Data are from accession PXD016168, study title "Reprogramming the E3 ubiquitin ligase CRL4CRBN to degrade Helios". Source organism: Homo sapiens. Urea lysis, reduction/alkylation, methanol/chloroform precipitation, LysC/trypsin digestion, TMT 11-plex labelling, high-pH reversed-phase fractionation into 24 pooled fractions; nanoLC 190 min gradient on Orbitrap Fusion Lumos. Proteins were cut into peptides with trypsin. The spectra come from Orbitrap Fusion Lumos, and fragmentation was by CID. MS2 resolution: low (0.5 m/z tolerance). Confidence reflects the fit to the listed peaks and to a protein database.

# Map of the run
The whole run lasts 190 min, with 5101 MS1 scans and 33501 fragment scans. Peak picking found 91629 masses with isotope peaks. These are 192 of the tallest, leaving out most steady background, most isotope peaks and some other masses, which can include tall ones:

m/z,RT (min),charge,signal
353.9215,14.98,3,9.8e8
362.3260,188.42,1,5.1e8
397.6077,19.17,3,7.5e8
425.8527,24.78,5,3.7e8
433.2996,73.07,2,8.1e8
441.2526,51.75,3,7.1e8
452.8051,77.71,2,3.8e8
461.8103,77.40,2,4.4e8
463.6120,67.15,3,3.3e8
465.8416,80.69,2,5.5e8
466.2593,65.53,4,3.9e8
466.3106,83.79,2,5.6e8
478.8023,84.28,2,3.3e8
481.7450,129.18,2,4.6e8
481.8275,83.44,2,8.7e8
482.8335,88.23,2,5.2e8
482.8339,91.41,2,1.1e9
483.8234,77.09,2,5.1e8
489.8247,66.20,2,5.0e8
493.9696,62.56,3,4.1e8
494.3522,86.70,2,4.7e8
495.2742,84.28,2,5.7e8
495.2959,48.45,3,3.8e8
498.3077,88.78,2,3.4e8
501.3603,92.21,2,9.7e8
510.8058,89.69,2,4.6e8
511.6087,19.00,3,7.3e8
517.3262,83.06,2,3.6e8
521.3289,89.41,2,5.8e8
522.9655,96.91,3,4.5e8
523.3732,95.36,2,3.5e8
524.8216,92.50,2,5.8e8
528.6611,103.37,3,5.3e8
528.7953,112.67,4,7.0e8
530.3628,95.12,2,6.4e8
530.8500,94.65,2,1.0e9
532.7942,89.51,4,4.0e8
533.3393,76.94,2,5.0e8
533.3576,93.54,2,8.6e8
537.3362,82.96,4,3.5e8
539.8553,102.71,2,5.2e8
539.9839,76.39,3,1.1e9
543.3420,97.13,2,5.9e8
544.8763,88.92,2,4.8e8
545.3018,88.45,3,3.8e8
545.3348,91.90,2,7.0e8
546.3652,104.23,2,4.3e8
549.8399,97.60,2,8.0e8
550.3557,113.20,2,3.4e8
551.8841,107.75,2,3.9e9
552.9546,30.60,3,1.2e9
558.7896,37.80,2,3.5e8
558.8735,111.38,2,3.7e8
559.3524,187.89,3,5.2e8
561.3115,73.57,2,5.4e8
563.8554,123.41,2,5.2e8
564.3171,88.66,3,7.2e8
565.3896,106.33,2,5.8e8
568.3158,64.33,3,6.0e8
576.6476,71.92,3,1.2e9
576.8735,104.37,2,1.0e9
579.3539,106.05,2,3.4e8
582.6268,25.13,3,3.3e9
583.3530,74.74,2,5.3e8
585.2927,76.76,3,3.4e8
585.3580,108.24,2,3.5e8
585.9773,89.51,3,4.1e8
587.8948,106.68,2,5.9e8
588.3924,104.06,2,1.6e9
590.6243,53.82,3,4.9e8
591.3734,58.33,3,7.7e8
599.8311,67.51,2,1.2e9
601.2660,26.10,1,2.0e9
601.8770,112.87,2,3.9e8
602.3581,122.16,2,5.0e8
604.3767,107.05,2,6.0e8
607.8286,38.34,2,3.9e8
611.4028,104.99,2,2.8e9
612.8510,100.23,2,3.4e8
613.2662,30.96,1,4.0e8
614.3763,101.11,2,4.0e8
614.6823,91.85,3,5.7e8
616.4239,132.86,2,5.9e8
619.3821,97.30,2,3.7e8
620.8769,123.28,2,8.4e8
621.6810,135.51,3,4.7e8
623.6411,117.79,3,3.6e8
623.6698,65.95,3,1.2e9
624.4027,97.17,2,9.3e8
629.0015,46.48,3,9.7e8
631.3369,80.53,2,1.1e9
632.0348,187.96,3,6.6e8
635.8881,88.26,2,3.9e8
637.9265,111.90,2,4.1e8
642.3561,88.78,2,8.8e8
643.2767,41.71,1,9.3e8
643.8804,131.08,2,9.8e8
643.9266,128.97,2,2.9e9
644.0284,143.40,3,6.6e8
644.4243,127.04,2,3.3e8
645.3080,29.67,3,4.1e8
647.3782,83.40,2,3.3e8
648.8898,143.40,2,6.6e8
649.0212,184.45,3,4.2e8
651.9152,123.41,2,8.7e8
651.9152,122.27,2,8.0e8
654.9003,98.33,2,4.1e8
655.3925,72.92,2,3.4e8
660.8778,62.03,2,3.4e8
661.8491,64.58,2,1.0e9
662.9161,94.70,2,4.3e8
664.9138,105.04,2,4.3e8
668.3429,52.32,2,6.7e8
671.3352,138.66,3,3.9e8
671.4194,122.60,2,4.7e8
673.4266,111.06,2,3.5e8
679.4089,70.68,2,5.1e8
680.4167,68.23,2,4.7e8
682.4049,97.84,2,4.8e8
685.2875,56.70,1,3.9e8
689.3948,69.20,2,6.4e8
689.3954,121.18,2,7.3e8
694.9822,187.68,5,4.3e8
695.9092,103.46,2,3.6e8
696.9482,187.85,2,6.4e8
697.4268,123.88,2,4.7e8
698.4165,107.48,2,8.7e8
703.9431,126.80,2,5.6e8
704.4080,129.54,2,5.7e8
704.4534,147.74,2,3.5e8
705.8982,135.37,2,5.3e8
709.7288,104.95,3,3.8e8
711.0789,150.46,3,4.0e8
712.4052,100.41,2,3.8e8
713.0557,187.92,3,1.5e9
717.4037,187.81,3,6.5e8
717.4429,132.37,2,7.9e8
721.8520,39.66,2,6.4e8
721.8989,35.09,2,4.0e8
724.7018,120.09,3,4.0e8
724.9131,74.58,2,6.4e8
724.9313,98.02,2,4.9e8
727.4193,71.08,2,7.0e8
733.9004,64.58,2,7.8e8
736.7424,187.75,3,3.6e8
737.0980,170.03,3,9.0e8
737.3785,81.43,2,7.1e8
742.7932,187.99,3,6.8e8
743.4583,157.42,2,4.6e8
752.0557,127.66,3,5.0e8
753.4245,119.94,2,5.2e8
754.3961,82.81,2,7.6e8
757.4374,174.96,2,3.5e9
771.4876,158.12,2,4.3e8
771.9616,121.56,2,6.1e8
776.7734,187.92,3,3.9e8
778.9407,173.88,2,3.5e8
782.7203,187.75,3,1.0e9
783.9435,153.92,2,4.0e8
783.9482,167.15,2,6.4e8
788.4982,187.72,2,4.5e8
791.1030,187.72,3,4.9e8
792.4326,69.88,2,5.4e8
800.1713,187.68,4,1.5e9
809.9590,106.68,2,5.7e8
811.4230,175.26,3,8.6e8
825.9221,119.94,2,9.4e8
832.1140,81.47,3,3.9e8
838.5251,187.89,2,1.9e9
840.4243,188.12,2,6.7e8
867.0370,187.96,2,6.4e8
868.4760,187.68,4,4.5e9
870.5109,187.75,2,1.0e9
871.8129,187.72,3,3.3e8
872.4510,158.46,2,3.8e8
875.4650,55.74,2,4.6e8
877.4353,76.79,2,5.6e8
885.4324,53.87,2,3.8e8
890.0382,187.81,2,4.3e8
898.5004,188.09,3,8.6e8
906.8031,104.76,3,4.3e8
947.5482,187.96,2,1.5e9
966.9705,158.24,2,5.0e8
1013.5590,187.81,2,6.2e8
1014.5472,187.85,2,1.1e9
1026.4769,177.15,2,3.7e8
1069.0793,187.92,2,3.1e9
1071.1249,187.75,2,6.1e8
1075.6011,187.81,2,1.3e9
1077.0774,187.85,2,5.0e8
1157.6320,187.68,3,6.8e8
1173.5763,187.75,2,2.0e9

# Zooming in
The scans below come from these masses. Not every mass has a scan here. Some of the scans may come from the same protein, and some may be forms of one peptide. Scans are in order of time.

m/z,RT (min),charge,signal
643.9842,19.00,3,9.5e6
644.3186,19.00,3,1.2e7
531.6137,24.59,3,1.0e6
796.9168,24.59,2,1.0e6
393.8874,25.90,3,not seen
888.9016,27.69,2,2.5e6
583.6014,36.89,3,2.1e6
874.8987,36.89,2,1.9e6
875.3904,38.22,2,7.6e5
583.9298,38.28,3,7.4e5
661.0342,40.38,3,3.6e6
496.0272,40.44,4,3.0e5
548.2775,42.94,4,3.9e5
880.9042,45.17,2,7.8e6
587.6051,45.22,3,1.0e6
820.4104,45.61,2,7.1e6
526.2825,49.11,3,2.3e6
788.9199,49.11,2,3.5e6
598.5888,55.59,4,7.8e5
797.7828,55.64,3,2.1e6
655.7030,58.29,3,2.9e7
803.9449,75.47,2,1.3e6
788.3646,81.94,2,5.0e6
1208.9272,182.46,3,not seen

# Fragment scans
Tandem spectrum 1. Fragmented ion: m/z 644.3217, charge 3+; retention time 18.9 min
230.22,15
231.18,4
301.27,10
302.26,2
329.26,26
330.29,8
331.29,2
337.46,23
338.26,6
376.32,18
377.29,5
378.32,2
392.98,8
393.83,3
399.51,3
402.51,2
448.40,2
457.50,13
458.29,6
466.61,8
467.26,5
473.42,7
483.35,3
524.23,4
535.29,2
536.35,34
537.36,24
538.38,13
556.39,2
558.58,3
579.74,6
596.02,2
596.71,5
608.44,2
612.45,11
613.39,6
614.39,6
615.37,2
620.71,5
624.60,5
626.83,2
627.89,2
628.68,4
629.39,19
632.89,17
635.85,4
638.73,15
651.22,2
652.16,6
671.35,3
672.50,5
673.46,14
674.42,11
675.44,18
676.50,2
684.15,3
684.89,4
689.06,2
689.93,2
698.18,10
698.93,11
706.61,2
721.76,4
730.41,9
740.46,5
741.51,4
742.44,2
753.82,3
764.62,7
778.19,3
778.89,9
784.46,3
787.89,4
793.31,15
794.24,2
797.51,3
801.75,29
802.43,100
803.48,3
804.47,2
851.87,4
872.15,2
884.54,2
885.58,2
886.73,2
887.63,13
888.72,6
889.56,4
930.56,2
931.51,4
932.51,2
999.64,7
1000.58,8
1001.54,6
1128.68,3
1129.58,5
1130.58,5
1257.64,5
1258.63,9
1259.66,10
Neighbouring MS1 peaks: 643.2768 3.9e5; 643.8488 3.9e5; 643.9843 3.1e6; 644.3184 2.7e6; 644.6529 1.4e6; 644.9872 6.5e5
Rank 1: [+229.1629]-VPGEQGSDEEHC[+57.0215]K[+229.1629] via the M+1 peak (prob. 0.99)
Ion assignments: {"376.32": "y1 +K[+229.1629]", "536.35": "y2 +C[+57.0215]", "673.46": "y3 +H", "337.46": "y3++", "802.43": "y4 +E", "931.51": "y5 +E", "801.75": "y12++", "329.26": "b1 +[+229.1629]-V", "483.35": "b3 +PG", "612.45": "b4 +E", "740.46": "b5 +Q", "797.51": "b6 +G", "884.54": "b7 +S", "999.64": "b8 +D", "1128.68": "b9 +E", "1257.64": "b10 +E", "629.39": "b10++", "698.18": "b11++ +H", "784.46": "y4-H2O", "301.27": "a1", "377.29": "y1 isotope", "803.48": "y4 isotope", "932.51": "y5 isotope"}

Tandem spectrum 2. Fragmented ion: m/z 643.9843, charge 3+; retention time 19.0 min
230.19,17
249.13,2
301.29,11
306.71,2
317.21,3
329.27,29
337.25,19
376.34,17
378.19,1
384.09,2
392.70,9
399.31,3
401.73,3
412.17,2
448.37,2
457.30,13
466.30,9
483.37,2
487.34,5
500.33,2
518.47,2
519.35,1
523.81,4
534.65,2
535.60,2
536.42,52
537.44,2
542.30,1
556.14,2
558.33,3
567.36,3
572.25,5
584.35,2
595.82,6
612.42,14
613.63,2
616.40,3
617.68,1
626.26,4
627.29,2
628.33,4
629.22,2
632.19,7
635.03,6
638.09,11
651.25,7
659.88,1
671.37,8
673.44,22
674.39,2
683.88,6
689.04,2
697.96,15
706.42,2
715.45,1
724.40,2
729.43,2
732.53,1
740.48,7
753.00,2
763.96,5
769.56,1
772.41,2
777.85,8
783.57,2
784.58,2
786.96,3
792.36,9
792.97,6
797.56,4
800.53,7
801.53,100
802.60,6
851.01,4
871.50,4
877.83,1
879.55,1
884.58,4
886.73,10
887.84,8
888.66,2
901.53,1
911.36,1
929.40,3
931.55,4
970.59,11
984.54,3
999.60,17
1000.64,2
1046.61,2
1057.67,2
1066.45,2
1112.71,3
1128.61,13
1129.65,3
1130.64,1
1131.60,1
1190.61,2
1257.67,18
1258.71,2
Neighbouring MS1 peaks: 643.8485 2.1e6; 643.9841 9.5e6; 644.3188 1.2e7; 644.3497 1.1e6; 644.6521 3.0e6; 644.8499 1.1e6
Rank 1: [+229.1629]-VPGEQGSDEEHC[+57.0215]K[+229.1629] (prob. 0.99)
Ion assignments: {"376.34": "y1 +K[+229.1629]", "536.42": "y2 +C[+57.0215]", "673.44": "y3 +H", "337.25": "y3++", "401.73": "y4++ +E", "931.55": "y5 +E", "466.30": "y5++", "523.81": "y6++ +D", "567.36": "y7++ +S", "1190.61": "y8 +G", "595.82": "y8++", "753.00": "y11++ +GEQ", "801.53": "y12++ +P", "329.27": "b1 +[+229.1629]-V", "483.37": "b3 +PG", "612.42": "b4 +E", "740.48": "b5 +Q", "797.56": "b6 +G", "399.31": "b6++", "884.58": "b7 +S", "999.60": "b8 +D", "1128.61": "b9 +E", "1257.67": "b10 +E", "697.96": "b11++ +H", "777.85": "b12++ +C[+57.0215]", "792.36": "y12-H2O++", "301.29": "a1", "638.09": "precursor-H2O+++", "537.44": "y2 isotope", "674.39": "y3 isotope", "1000.64": "b8 isotope", "1129.65": "b9 isotope", "1258.71": "b10 isotope"}

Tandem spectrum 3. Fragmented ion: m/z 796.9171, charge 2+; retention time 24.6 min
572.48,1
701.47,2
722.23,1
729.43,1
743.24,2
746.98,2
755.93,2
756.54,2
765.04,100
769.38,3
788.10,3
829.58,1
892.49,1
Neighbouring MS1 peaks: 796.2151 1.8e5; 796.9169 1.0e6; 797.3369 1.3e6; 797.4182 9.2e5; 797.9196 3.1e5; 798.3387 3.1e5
Rank 1: [+229.1629]-TLQEQSGAM[+15.9949]NIR (prob. 0.90)
Ion assignments: {"788.10": "precursor-H2O++"}

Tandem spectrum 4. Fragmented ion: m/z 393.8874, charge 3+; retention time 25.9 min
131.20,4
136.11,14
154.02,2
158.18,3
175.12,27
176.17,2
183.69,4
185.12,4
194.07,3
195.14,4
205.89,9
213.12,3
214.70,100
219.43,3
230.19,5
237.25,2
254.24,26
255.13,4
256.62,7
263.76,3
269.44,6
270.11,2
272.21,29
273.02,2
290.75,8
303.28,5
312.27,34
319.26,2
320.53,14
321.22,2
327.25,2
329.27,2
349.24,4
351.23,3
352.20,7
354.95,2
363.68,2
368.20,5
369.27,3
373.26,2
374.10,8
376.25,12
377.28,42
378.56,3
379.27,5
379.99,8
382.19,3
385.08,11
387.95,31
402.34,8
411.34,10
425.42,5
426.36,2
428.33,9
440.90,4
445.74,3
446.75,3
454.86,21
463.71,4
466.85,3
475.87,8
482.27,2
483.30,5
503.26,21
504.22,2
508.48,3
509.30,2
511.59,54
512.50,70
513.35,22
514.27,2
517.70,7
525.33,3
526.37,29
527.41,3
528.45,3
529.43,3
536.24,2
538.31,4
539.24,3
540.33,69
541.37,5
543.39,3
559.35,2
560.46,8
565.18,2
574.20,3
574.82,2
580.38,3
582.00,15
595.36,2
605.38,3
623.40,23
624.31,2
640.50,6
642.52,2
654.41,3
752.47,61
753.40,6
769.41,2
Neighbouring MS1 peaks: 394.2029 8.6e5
Rank 1: [+229.1629]-FYPDRPR (prob. 0.99)
Ion assignments: {"175.12": "y1 +R", "272.21": "y2 +P", "428.33": "y3 +R", "214.70": "y3++", "543.39": "y4 +D", "320.53": "y5++ +P", "377.28": "b1 +[+229.1629]-F", "540.33": "b2 +Y", "752.47": "b4 +PD", "454.86": "b5++ +R", "503.26": "b6++ +P", "254.24": "y2-H2O", "411.34": "y3-NH3", "623.40": "y5-NH3", "349.24": "a1", "387.95": "precursor-H2O+++", "136.11": "imm Y", "541.37": "b2 isotope", "624.31": "y5-NH3 isotope", "753.40": "b4 isotope"}

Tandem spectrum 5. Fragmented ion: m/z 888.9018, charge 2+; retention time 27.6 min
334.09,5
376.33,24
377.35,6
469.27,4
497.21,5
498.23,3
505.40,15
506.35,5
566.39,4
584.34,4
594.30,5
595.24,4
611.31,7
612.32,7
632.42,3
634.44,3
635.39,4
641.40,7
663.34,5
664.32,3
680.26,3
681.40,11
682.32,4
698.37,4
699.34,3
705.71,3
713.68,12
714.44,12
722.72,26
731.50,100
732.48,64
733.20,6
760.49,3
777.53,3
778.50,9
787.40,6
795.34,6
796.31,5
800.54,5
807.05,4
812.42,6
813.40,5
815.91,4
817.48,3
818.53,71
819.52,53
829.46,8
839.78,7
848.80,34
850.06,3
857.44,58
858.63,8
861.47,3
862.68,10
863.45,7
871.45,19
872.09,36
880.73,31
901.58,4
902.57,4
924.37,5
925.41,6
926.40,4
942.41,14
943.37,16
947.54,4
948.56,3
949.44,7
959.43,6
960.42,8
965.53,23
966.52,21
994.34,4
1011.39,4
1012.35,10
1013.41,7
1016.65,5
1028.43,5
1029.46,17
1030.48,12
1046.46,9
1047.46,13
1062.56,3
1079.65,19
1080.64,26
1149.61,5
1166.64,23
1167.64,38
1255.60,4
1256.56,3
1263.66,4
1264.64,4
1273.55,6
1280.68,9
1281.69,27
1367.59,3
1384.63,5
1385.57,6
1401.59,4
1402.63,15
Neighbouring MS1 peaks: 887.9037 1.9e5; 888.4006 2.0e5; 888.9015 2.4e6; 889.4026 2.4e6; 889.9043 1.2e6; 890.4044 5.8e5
Rank 1: FGEYNSNM[+15.9949]SPEEK[+229.1629] (prob. 0.99)
Ion assignments: {"376.33": "y1 +K[+229.1629]", "505.40": "y2 +E", "634.44": "y3 +E", "731.50": "y4 +P", "818.53": "y5 +S", "965.53": "y6 +M[+15.9949]", "1079.65": "y7 +N", "1166.64": "y8 +S", "1280.68": "y9 +N", "722.72": "y10++ +Y", "497.21": "b4", "611.31": "b5 +N", "698.37": "b6 +S", "812.42": "b7 +N", "959.43": "b8 +M[+15.9949]", "1046.46": "b9 +S", "1401.59": "b12 +PEE", "714.44": "y4-NH3", "800.54": "y5-H2O", "947.54": "y6-H2O", "1062.56": "y7-NH3", "1149.61": "y8-NH3", "1263.66": "y9-NH3", "594.30": "b5-NH3", "680.26": "b6-H2O", "681.40": "b6-NH3", "795.34": "b7-NH3", "942.41": "b8-NH3", "1028.43": "b9-H2O", "1029.46": "b9-NH3", "1255.60": "b11-NH3", "1384.63": "b12-NH3", "469.27": "a4", "377.35": "y1 isotope", "506.35": "y2 isotope", "682.32": "b6-NH3 isotope", "1030.48": "b9-NH3 isotope", "1256.56": "b11-NH3 isotope", "1264.64": "y9-NH3 isotope"}

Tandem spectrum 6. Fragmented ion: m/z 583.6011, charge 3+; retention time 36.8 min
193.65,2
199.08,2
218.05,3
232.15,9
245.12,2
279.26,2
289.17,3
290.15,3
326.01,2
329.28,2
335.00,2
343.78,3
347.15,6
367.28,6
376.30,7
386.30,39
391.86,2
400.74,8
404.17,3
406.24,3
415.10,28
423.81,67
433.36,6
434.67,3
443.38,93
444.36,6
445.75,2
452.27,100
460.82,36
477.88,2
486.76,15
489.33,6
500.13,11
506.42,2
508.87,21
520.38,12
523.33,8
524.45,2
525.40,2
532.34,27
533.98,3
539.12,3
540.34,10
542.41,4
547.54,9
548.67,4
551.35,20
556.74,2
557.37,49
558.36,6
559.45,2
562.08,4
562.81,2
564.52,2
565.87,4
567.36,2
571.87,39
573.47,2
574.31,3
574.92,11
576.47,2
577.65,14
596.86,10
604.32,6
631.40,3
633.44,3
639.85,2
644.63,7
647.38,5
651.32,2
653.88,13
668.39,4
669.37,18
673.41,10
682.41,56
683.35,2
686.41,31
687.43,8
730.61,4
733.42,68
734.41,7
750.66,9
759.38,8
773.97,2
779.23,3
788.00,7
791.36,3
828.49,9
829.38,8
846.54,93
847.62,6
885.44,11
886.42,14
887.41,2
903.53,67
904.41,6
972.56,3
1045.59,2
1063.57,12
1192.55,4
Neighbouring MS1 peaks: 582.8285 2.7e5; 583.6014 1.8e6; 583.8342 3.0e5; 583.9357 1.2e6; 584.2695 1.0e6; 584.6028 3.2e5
Rank 1: [+229.1629]-VC[+57.0215]DELGC[+57.0215]ENGPGGR (prob. 0.99)
Ion assignments: {"232.15": "y2 +GR", "289.17": "y3 +G", "386.30": "y4 +P", "193.65": "y4++", "443.38": "y5 +G", "557.37": "y6 +N", "279.26": "y6++", "686.41": "y7 +E", "343.78": "y7++", "423.81": "y8++ +C[+57.0215]", "452.27": "y9++ +G", "508.87": "y10++ +L", "329.28": "b1 +[+229.1629]-V", "489.33": "b2 +C[+57.0215]", "604.32": "b3 +D", "733.42": "b4 +E", "1063.57": "b7 +LGC[+57.0215]", "532.34": "b7++", "1192.55": "b8 +E", "596.86": "b8++", "653.88": "b9++ +N", "682.41": "b10++ +G", "759.38": "b12++ +PG", "788.00": "b13++ +G", "540.34": "y6-NH3", "668.39": "y7-H2O", "669.37": "y7-NH3", "886.42": "y9-NH3", "828.49": "b5-H2O", "673.41": "b10-H2O++", "750.66": "b12-H2O++", "846.54": "b5 or y8", "885.44": "y9-H2O or b6-H2O", "903.53": "b6 or y9", "577.65": "precursor-H2O+++", "444.36": "y5 isotope", "558.36": "y6 isotope", "687.43": "y7 isotope", "734.41": "b4 isotope", "887.41": "y9-NH3 isotope"}

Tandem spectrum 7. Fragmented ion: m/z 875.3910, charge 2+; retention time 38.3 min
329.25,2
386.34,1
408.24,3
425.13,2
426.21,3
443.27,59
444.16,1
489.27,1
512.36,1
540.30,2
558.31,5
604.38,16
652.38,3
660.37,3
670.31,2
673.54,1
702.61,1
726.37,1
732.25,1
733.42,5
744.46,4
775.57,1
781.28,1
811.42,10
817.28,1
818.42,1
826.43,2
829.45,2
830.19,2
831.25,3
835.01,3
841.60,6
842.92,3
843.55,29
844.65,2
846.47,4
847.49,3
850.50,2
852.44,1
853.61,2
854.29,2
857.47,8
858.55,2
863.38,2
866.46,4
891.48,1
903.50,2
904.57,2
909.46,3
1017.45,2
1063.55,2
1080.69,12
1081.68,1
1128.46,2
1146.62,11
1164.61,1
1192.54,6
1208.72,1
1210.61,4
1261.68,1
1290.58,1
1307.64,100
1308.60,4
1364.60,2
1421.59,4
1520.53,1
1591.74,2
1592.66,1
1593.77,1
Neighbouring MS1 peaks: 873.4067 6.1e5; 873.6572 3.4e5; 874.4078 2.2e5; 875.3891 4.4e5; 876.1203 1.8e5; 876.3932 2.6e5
Compared with scan 6, the neutral mass is about 0.99 Da heavier. The peaks in common include that scan's b1, b3, b4, b7, b8 and y5.
Rank 1: [+229.1629]-VC[+57.0215]DELGC[+57.0215]EN[+0.9840]GPGGR (prob. 0.99)
Ion assignments: {"443.27": "y5", "558.31": "y6 +N[+0.9840]", "1017.45": "y10", "1146.62": "y11 +E", "1421.59": "y13 +C[+57.0215]D", "329.25": "b1 +[+229.1629]-V", "604.38": "b3 +C[+57.0215]D", "733.42": "b4 +E", "846.47": "b5 +L", "903.50": "b6 +G", "1063.55": "b7 +C[+57.0215]", "1192.54": "b8 +E", "1307.64": "b9 +N[+0.9840]", "1364.60": "b10 +G", "426.21": "y5-NH3", "540.30": "y6-H2O", "670.31": "y7-NH3", "866.46": "precursor-H2O++", "444.16": "y5 isotope", "904.57": "b6 isotope", "1308.60": "b9 isotope"}

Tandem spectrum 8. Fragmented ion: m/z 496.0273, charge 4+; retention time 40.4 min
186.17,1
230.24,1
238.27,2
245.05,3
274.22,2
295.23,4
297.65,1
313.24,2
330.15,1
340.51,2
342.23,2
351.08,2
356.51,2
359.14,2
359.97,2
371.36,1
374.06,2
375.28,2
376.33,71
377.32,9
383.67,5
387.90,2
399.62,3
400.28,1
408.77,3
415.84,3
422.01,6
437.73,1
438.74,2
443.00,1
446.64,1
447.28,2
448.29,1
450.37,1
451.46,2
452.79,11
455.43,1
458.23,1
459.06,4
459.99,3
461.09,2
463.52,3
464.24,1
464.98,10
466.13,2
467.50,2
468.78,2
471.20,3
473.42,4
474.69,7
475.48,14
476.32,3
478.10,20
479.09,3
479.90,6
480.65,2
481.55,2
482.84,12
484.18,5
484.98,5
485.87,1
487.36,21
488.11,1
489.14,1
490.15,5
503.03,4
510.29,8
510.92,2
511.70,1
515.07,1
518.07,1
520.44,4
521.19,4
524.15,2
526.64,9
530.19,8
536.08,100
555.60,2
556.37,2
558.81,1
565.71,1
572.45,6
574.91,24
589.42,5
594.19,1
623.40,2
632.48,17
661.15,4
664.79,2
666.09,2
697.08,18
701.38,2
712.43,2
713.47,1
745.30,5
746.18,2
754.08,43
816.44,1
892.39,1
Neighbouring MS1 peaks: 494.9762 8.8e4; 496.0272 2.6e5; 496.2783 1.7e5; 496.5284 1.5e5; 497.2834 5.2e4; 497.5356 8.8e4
Rank 1: [+229.1629]-M[+15.9949]LGK[+229.1629]DEDENVK[+229.1629] (prob. 0.99)
Ion assignments: {"376.33": "y1 +K[+229.1629]", "475.48": "y2 +V", "589.42": "y3 +N", "536.08": "y10+++", "452.79": "b4++", "574.91": "b6++ +DE", "632.48": "b7++ +D", "697.08": "b8++ +E", "754.08": "b9++ +N", "572.45": "y3-NH3", "476.32": "y2 isotope"}

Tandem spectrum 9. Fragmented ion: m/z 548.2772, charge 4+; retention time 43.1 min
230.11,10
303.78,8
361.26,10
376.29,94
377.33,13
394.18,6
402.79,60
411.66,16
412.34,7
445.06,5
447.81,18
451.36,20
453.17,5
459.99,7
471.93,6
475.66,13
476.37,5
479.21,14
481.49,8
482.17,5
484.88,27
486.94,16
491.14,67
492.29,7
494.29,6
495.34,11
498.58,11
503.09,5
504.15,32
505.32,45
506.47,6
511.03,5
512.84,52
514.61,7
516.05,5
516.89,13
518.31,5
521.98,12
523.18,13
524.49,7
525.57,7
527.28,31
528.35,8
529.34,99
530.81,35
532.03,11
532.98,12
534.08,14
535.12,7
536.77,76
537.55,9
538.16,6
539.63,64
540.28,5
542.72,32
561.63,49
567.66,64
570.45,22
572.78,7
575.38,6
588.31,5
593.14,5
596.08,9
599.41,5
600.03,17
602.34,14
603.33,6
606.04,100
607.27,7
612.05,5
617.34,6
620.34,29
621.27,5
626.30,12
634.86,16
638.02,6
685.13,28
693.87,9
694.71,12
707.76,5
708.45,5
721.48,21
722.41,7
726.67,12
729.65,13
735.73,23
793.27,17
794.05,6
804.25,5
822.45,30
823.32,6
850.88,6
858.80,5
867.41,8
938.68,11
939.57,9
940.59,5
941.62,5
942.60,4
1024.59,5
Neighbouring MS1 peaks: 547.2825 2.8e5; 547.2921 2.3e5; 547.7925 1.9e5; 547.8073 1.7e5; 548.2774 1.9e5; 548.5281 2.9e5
Rank 1: unknown

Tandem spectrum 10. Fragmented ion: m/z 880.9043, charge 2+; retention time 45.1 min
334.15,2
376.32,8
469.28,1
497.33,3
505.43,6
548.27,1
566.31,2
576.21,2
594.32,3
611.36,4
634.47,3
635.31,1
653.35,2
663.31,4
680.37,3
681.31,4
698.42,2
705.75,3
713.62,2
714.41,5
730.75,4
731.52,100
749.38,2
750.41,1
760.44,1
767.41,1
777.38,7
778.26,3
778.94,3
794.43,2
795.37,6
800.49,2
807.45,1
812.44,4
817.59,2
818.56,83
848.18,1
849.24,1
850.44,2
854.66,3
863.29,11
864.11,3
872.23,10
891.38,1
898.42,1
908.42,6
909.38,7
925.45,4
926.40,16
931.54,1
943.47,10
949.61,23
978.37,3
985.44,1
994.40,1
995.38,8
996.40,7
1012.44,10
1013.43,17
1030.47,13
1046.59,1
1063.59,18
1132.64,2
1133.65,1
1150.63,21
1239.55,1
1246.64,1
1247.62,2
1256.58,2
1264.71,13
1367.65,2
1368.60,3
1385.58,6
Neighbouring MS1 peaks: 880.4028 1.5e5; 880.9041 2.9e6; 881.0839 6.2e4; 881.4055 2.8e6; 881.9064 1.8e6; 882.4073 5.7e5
Against scan 5, this peptide measures about 15.99 Da lighter. Recurring here: scan 5's b5, b6, b7, y1, y2, y3, y4 and y5. Shifted by that mass: scan 5's b8 to 943.47, b9 to 1030.47, b12 to 1385.58, y6 to 949.61, y7 to 1063.59.
Rank 1: FGEYNSNMSPEEK[+229.1629] (prob. 0.99)
Ion assignments: {"376.32": "y1 +K[+229.1629]", "505.43": "y2 +E", "634.47": "y3 +E", "731.52": "y4 +P", "818.56": "y5 +S", "949.61": "y6 +M", "1063.59": "y7 +N", "1150.63": "y8 +S", "1264.71": "y9 +N", "778.94": "y11++ +EY", "497.33": "b4", "611.36": "b5 +N", "698.42": "b6 +S", "812.44": "b7 +N", "943.47": "b8 +M", "1030.47": "b9 +S", "1256.58": "b11 +PE", "1385.58": "b12 +E", "594.32": "b5-NH3", "680.37": "b6-H2O", "681.31": "b6-NH3", "794.43": "b7-H2O", "795.37": "b7-NH3", "925.45": "b8-H2O", "926.40": "b8-NH3", "1012.44": "b9-H2O", "1013.43": "b9-NH3", "1368.60": "b12-NH3", "872.23": "precursor-H2O++", "635.31": "y3 isotope"}

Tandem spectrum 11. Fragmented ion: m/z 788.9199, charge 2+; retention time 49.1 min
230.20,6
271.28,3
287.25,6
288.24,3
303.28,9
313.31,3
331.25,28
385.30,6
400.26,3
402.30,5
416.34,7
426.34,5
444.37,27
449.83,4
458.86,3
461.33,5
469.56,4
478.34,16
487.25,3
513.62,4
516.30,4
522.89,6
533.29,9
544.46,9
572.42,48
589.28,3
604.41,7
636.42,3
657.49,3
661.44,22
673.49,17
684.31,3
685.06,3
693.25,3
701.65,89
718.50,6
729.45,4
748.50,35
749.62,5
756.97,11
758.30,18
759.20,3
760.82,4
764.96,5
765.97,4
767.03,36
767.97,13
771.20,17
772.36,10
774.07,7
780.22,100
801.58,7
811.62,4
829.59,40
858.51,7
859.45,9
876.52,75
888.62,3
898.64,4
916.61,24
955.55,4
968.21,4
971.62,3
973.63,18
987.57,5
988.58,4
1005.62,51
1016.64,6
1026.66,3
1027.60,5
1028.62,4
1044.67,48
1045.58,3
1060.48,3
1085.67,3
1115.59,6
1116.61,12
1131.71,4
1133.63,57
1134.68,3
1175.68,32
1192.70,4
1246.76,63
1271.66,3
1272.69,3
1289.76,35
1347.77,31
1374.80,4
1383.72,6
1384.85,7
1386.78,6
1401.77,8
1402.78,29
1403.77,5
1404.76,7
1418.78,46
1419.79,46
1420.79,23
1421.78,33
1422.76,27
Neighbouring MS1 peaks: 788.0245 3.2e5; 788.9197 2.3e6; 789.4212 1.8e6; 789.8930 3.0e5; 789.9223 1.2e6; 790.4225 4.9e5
Rank 1: [+229.1629]-TLQEQSGAMNIR (prob. 0.99)
Ion assignments: {"402.30": "y3 +NIR", "533.29": "y4 +M", "604.41": "y5 +A", "661.44": "y6 +G", "748.50": "y7 +S", "876.52": "y8 +Q", "1005.62": "y9 +E", "1133.63": "y10 +Q", "1246.76": "y11 +L", "444.37": "b2 +[+229.1629]-TL", "572.42": "b3 +Q", "701.65": "b4 +E", "829.59": "b5 +Q", "916.61": "b6 +S", "973.63": "b7 +G", "1044.67": "b8 +A", "1175.68": "b9 +M", "1289.76": "b10 +N", "1402.78": "b11 +I", "271.28": "y2-NH3", "385.30": "y3-NH3", "516.30": "y4-NH3", "858.51": "y8-H2O", "859.45": "y8-NH3", "987.57": "y9-H2O", "1115.59": "y10-H2O", "1116.61": "y10-NH3", "426.34": "b2-H2O", "811.62": "b5-H2O", "898.64": "b6-H2O", "955.55": "b7-H2O", "1026.66": "b8-H2O", "1027.60": "b8-NH3", "1271.66": "b10-H2O", "1272.69": "b10-NH3", "1384.85": "b11-H2O", "303.28": "a1", "416.34": "a2", "544.46": "a3", "673.49": "a4", "801.58": "a5", "888.62": "a6", "1016.64": "a8", "1374.80": "a11", "331.25": "b1 or y6++", "780.22": "precursor-H2O++", "749.62": "y7 isotope", "1028.62": "b8-NH3 isotope", "1045.58": "b8 isotope", "1134.68": "y10 isotope", "1403.77": "b11 isotope"}

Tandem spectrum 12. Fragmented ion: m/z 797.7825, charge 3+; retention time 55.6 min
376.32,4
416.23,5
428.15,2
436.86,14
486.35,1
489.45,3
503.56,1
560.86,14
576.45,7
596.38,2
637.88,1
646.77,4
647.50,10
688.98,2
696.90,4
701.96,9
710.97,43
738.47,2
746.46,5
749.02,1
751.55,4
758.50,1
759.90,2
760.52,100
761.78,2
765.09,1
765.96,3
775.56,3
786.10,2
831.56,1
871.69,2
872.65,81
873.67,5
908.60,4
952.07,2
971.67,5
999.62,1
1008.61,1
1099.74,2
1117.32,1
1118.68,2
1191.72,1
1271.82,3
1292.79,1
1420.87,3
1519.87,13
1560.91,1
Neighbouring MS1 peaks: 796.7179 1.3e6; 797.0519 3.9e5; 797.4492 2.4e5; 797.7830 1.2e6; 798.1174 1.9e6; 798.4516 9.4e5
Rank 1: [+229.1629]-K[+229.1629]EDSSDATQVPQASLK[+229.1629] (prob. 0.99)
Ion assignments: {"376.32": "y1 +K[+229.1629]", "489.45": "y2 +L", "576.45": "y3 +S", "647.50": "y4 +A", "775.56": "y5 +Q", "872.65": "y6 +P", "436.86": "y6++", "971.67": "y7 +V", "1099.74": "y8 +Q", "1271.82": "y10 +AT", "1560.91": "y13 +SSD", "831.56": "b3 +[+229.1629]-K[+229.1629]ED", "416.23": "b3++", "560.86": "b6++ +SSD", "1191.72": "b7 +A", "596.38": "b7++", "1292.79": "b8 +T", "646.77": "b8++", "1420.87": "b9 +Q", "710.97": "b9++", "1519.87": "b10 +V", "760.52": "b10++", "908.60": "b13++ +PQA", "701.96": "b9-H2O++", "751.55": "b10-H2O++", "873.67": "y6 isotope"}

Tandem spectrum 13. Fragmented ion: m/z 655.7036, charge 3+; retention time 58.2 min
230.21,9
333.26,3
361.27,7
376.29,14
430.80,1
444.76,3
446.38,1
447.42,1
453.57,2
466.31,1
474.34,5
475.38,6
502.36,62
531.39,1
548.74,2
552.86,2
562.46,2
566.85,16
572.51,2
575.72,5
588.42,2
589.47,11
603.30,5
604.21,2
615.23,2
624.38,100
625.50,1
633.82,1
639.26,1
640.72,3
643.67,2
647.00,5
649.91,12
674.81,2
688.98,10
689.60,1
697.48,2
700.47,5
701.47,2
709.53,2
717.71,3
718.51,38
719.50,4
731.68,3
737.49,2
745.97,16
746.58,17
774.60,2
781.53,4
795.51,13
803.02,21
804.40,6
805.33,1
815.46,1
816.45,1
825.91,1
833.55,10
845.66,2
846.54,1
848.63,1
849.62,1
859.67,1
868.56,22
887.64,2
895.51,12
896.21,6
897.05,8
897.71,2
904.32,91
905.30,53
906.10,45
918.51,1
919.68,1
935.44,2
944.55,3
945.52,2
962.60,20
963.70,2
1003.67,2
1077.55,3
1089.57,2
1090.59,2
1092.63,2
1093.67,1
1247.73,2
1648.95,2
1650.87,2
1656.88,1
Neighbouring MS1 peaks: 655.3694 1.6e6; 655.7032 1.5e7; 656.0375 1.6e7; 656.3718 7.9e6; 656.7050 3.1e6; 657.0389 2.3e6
Against scan 8, the neutral mass is about 15.99 Da lighter. Shared peaks include scan 8's y1, y2 and y3. Shifted by that mass, divided by the ion's charge: that scan's b6++ to 566.85, b7++ to 624.38, b8++ to 688.98, b9++ to 745.97.
Rank 1: [+229.1629]-MLGK[+229.1629]DEDENVK[+229.1629] (prob. 0.99)
Ion assignments: {"376.29": "y1 +K[+229.1629]", "475.38": "y2 +V", "589.47": "y3 +N", "718.51": "y4 +E", "833.55": "y5 +D", "962.60": "y6 +E", "1077.55": "y7 +D", "746.58": "y9++ +GK[+229.1629]", "803.02": "y10++ +L", "361.27": "b1 +[+229.1629]-M", "474.34": "b2 +L", "1003.67": "b5 +GK[+229.1629]D", "502.36": "b5++", "566.85": "b6++ +E", "1247.73": "b7 +D", "624.38": "b7++", "688.98": "b8++ +E", "745.97": "b9++ +N", "795.51": "b10++ +V", "700.47": "y4-H2O", "944.55": "y6-H2O", "333.26": "a1", "649.91": "precursor-H2O+++", "701.47": "y4-H2O isotope", "719.50": "y4 isotope", "945.52": "y6-H2O isotope", "963.70": "y6 isotope"}

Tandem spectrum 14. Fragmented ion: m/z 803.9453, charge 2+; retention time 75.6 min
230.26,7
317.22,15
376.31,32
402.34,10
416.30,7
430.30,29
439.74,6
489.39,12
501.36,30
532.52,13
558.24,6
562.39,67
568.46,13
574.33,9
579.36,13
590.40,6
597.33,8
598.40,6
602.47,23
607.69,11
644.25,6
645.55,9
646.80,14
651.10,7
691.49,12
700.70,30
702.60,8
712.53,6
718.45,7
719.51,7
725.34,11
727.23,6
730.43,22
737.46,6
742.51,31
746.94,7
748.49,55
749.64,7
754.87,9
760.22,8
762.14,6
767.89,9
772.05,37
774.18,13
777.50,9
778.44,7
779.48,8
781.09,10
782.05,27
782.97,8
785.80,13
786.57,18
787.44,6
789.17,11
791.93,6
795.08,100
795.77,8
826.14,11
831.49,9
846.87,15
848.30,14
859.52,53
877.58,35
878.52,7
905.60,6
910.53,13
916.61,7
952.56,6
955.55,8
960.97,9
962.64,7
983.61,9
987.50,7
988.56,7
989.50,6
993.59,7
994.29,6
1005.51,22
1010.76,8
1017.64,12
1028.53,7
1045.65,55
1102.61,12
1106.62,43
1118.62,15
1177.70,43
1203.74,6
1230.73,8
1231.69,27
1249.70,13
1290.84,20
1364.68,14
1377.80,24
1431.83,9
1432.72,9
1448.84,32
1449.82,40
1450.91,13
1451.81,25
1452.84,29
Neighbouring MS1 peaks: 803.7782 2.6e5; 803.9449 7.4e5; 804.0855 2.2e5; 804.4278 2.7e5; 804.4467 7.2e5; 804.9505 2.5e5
Rank 1: [+229.1629]-SLATQEGEWK[+229.1629] (prob. 0.99)
Ion assignments: {"376.31": "y1 +K[+229.1629]", "562.39": "y2 +W", "691.49": "y3 +E", "748.49": "y4 +G", "877.58": "y5 +E", "1005.51": "y6 +Q", "1106.62": "y7 +T", "1177.70": "y8 +A", "1290.84": "y9 +L", "317.22": "b1 +[+229.1629]-S", "430.30": "b2 +L", "501.36": "b3 +A", "602.47": "b4 +T", "859.52": "b6 +QE", "916.61": "b7 +G", "1045.65": "b8 +E", "1231.69": "b9 +W", "987.50": "y6-H2O", "712.53": "b5-H2O", "1028.53": "b8-NH3", "402.34": "a2", "831.49": "a6", "1017.64": "a8", "1203.74": "a9", "730.43": "b5 or y4-H2O", "795.08": "precursor-H2O++", "749.64": "y4 isotope", "878.52": "y5 isotope"}

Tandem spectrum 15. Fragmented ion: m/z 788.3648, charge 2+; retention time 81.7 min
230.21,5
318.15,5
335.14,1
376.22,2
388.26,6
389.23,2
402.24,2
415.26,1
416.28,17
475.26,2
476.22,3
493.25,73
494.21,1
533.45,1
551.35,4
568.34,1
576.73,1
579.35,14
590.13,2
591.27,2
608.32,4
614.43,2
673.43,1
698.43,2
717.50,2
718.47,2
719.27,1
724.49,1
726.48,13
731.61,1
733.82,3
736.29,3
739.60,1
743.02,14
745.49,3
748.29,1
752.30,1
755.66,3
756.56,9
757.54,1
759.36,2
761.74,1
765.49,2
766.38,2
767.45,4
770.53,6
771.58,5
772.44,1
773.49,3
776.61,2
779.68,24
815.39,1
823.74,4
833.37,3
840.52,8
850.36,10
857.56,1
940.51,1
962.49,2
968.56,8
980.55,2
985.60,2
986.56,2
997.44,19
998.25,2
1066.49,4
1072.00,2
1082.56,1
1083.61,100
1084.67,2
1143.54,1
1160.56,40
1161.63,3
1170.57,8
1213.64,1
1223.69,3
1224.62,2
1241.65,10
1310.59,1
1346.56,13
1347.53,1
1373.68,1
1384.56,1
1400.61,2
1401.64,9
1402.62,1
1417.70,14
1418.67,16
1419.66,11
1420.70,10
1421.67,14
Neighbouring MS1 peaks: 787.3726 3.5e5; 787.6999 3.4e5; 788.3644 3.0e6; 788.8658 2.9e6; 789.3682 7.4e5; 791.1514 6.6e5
Rank 1: [+229.1629]-WYFNQDSAC[+57.0215]R (prob. 0.99)
Ion assignments: {"493.25": "y4", "608.32": "y5 +D", "736.29": "y6 +Q", "850.36": "y7 +N", "997.44": "y8 +F", "1160.56": "y9 +Y", "416.28": "b1 +[+229.1629]-W", "579.35": "b2 +Y", "726.48": "b3 +F", "840.52": "b4 +N", "968.56": "b5 +Q", "1083.61": "b6 +D", "1170.57": "b7 +S", "1241.65": "b8 +A", "1401.64": "b9 +C[+57.0215]", "318.15": "y2-NH3", "476.22": "y4-NH3", "833.37": "y7-NH3", "1066.49": "b6-NH3", "1223.69": "b8-H2O", "551.35": "a2", "698.43": "a3", "779.68": "precursor-H2O++", "494.21": "y4 isotope", "998.25": "y8 isotope", "1084.67": "b6 isotope", "1161.63": "y9 isotope", "1402.62": "b9 isotope"}

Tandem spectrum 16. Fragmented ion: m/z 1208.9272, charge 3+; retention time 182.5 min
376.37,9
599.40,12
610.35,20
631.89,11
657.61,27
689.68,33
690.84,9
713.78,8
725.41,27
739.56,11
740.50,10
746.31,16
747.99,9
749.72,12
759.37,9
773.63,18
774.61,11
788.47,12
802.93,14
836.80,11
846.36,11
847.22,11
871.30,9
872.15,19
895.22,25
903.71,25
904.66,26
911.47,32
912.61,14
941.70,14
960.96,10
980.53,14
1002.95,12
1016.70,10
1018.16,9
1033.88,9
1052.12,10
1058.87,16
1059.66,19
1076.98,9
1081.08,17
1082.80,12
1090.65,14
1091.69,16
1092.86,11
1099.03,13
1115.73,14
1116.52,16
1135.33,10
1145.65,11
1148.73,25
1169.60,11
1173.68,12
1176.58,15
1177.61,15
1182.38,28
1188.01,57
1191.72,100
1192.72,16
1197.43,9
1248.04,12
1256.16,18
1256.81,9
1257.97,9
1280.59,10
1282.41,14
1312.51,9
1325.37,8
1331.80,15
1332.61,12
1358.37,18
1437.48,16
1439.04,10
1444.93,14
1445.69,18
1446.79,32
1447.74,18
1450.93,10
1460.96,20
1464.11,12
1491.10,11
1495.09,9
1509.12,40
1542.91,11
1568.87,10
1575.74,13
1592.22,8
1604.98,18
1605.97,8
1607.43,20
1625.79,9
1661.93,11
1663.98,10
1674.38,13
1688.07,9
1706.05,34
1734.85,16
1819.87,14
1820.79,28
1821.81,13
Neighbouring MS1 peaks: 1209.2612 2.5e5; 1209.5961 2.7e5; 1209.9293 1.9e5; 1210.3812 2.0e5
Rank 1: [+229.1629]-K[+229.1629]ADM[+15.9949]VNEDLLSDGTSENESGFWDSFK[+229.1629] (prob. 0.99)
Ion assignments: {"376.37": "y1 +K[+229.1629]", "610.35": "y3 +SF", "725.41": "y4 +D", "911.47": "y5 +W", "1331.80": "y9", "1445.69": "y10 +N", "1661.93": "y12 +SE", "1819.87": "y14 +GT", "1182.38": "y19++", "773.63": "b3 +[+229.1629]-K[+229.1629]AD", "631.89": "b7++", "689.68": "b8++ +D", "903.71": "b12++", "1090.65": "b16++", "1450.93": "b22++", "774.61": "b3 isotope", "912.61": "y5 isotope", "1332.61": "y9 isotope"}

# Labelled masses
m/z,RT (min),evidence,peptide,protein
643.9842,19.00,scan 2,[+229.1629]-VPGEQGSDEEHC[+57.0215]K[+229.1629],TIMELESS
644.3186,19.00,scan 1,[+229.1629]-VPGEQGSDEEHC[+57.0215]K[+229.1629] via the M+1 peak,TIMELESS
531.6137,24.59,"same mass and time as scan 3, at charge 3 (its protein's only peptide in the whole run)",[+229.1629]-TLQEQSGAM[+15.9949]NIR,VPS52 (rests on one peptide)
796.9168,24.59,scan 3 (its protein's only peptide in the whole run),[+229.1629]-TLQEQSGAM[+15.9949]NIR,VPS52 (rests on one peptide)
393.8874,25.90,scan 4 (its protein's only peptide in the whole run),[+229.1629]-FYPDRPR,USP42 (rests on one peptide)
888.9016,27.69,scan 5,FGEYNSNM[+15.9949]SPEEK[+229.1629],NOP14
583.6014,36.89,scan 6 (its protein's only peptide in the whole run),[+229.1629]-VC[+57.0215]DELGC[+57.0215]ENGPGGR,DHX29 (rests on one peptide)
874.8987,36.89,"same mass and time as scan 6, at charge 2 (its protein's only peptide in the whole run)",[+229.1629]-VC[+57.0215]DELGC[+57.0215]ENGPGGR,DHX29 (rests on one peptide)
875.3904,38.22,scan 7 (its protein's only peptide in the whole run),[+229.1629]-VC[+57.0215]DELGC[+57.0215]EN[+0.9840]GPGGR,DHX29 (rests on one peptide)
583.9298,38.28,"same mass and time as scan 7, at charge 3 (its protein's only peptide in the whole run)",[+229.1629]-VC[+57.0215]DELGC[+57.0215]EN[+0.9840]GPGGR,DHX29 (rests on one peptide)
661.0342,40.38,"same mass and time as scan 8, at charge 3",[+229.1629]-M[+15.9949]LGK[+229.1629]DEDENVK[+229.1629],NOP14
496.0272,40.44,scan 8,[+229.1629]-M[+15.9949]LGK[+229.1629]DEDENVK[+229.1629],NOP14
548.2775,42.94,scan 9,unlabelled,-
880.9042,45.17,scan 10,FGEYNSNMSPEEK[+229.1629],NOP14
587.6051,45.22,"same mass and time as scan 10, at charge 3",FGEYNSNMSPEEK[+229.1629],NOP14
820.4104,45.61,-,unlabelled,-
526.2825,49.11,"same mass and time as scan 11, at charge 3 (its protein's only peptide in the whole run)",[+229.1629]-TLQEQSGAMNIR,VPS52 (rests on one peptide)
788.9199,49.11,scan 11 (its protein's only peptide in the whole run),[+229.1629]-TLQEQSGAMNIR,VPS52 (rests on one peptide)
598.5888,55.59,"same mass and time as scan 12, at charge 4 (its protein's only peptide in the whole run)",[+229.1629]-K[+229.1629]EDSSDATQVPQASLK[+229.1629],OSER1 (rests on one peptide)
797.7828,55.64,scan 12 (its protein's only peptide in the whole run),[+229.1629]-K[+229.1629]EDSSDATQVPQASLK[+229.1629],OSER1 (rests on one peptide)
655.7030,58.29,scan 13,[+229.1629]-MLGK[+229.1629]DEDENVK[+229.1629],NOP14
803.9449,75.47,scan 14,[+229.1629]-SLATQEGEWK[+229.1629],NOP14
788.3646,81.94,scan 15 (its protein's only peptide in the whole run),[+229.1629]-WYFNQDSAC[+57.0215]R,HAUS8 (rests on one peptide)
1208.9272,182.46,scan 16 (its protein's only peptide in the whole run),[+229.1629]-K[+229.1629]ADM[+15.9949]VNEDLLSDGTSENESGFWDSFK[+229.1629],UGGT1 (rests on one peptide)

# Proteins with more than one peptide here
- Scans 5, 8, 10, 13 and 14: 3 peptides of Nucleolar protein 14 (NOP14, P78316). These scans cover residues 88-100, 297-307 and 839-848 of its 857 residues.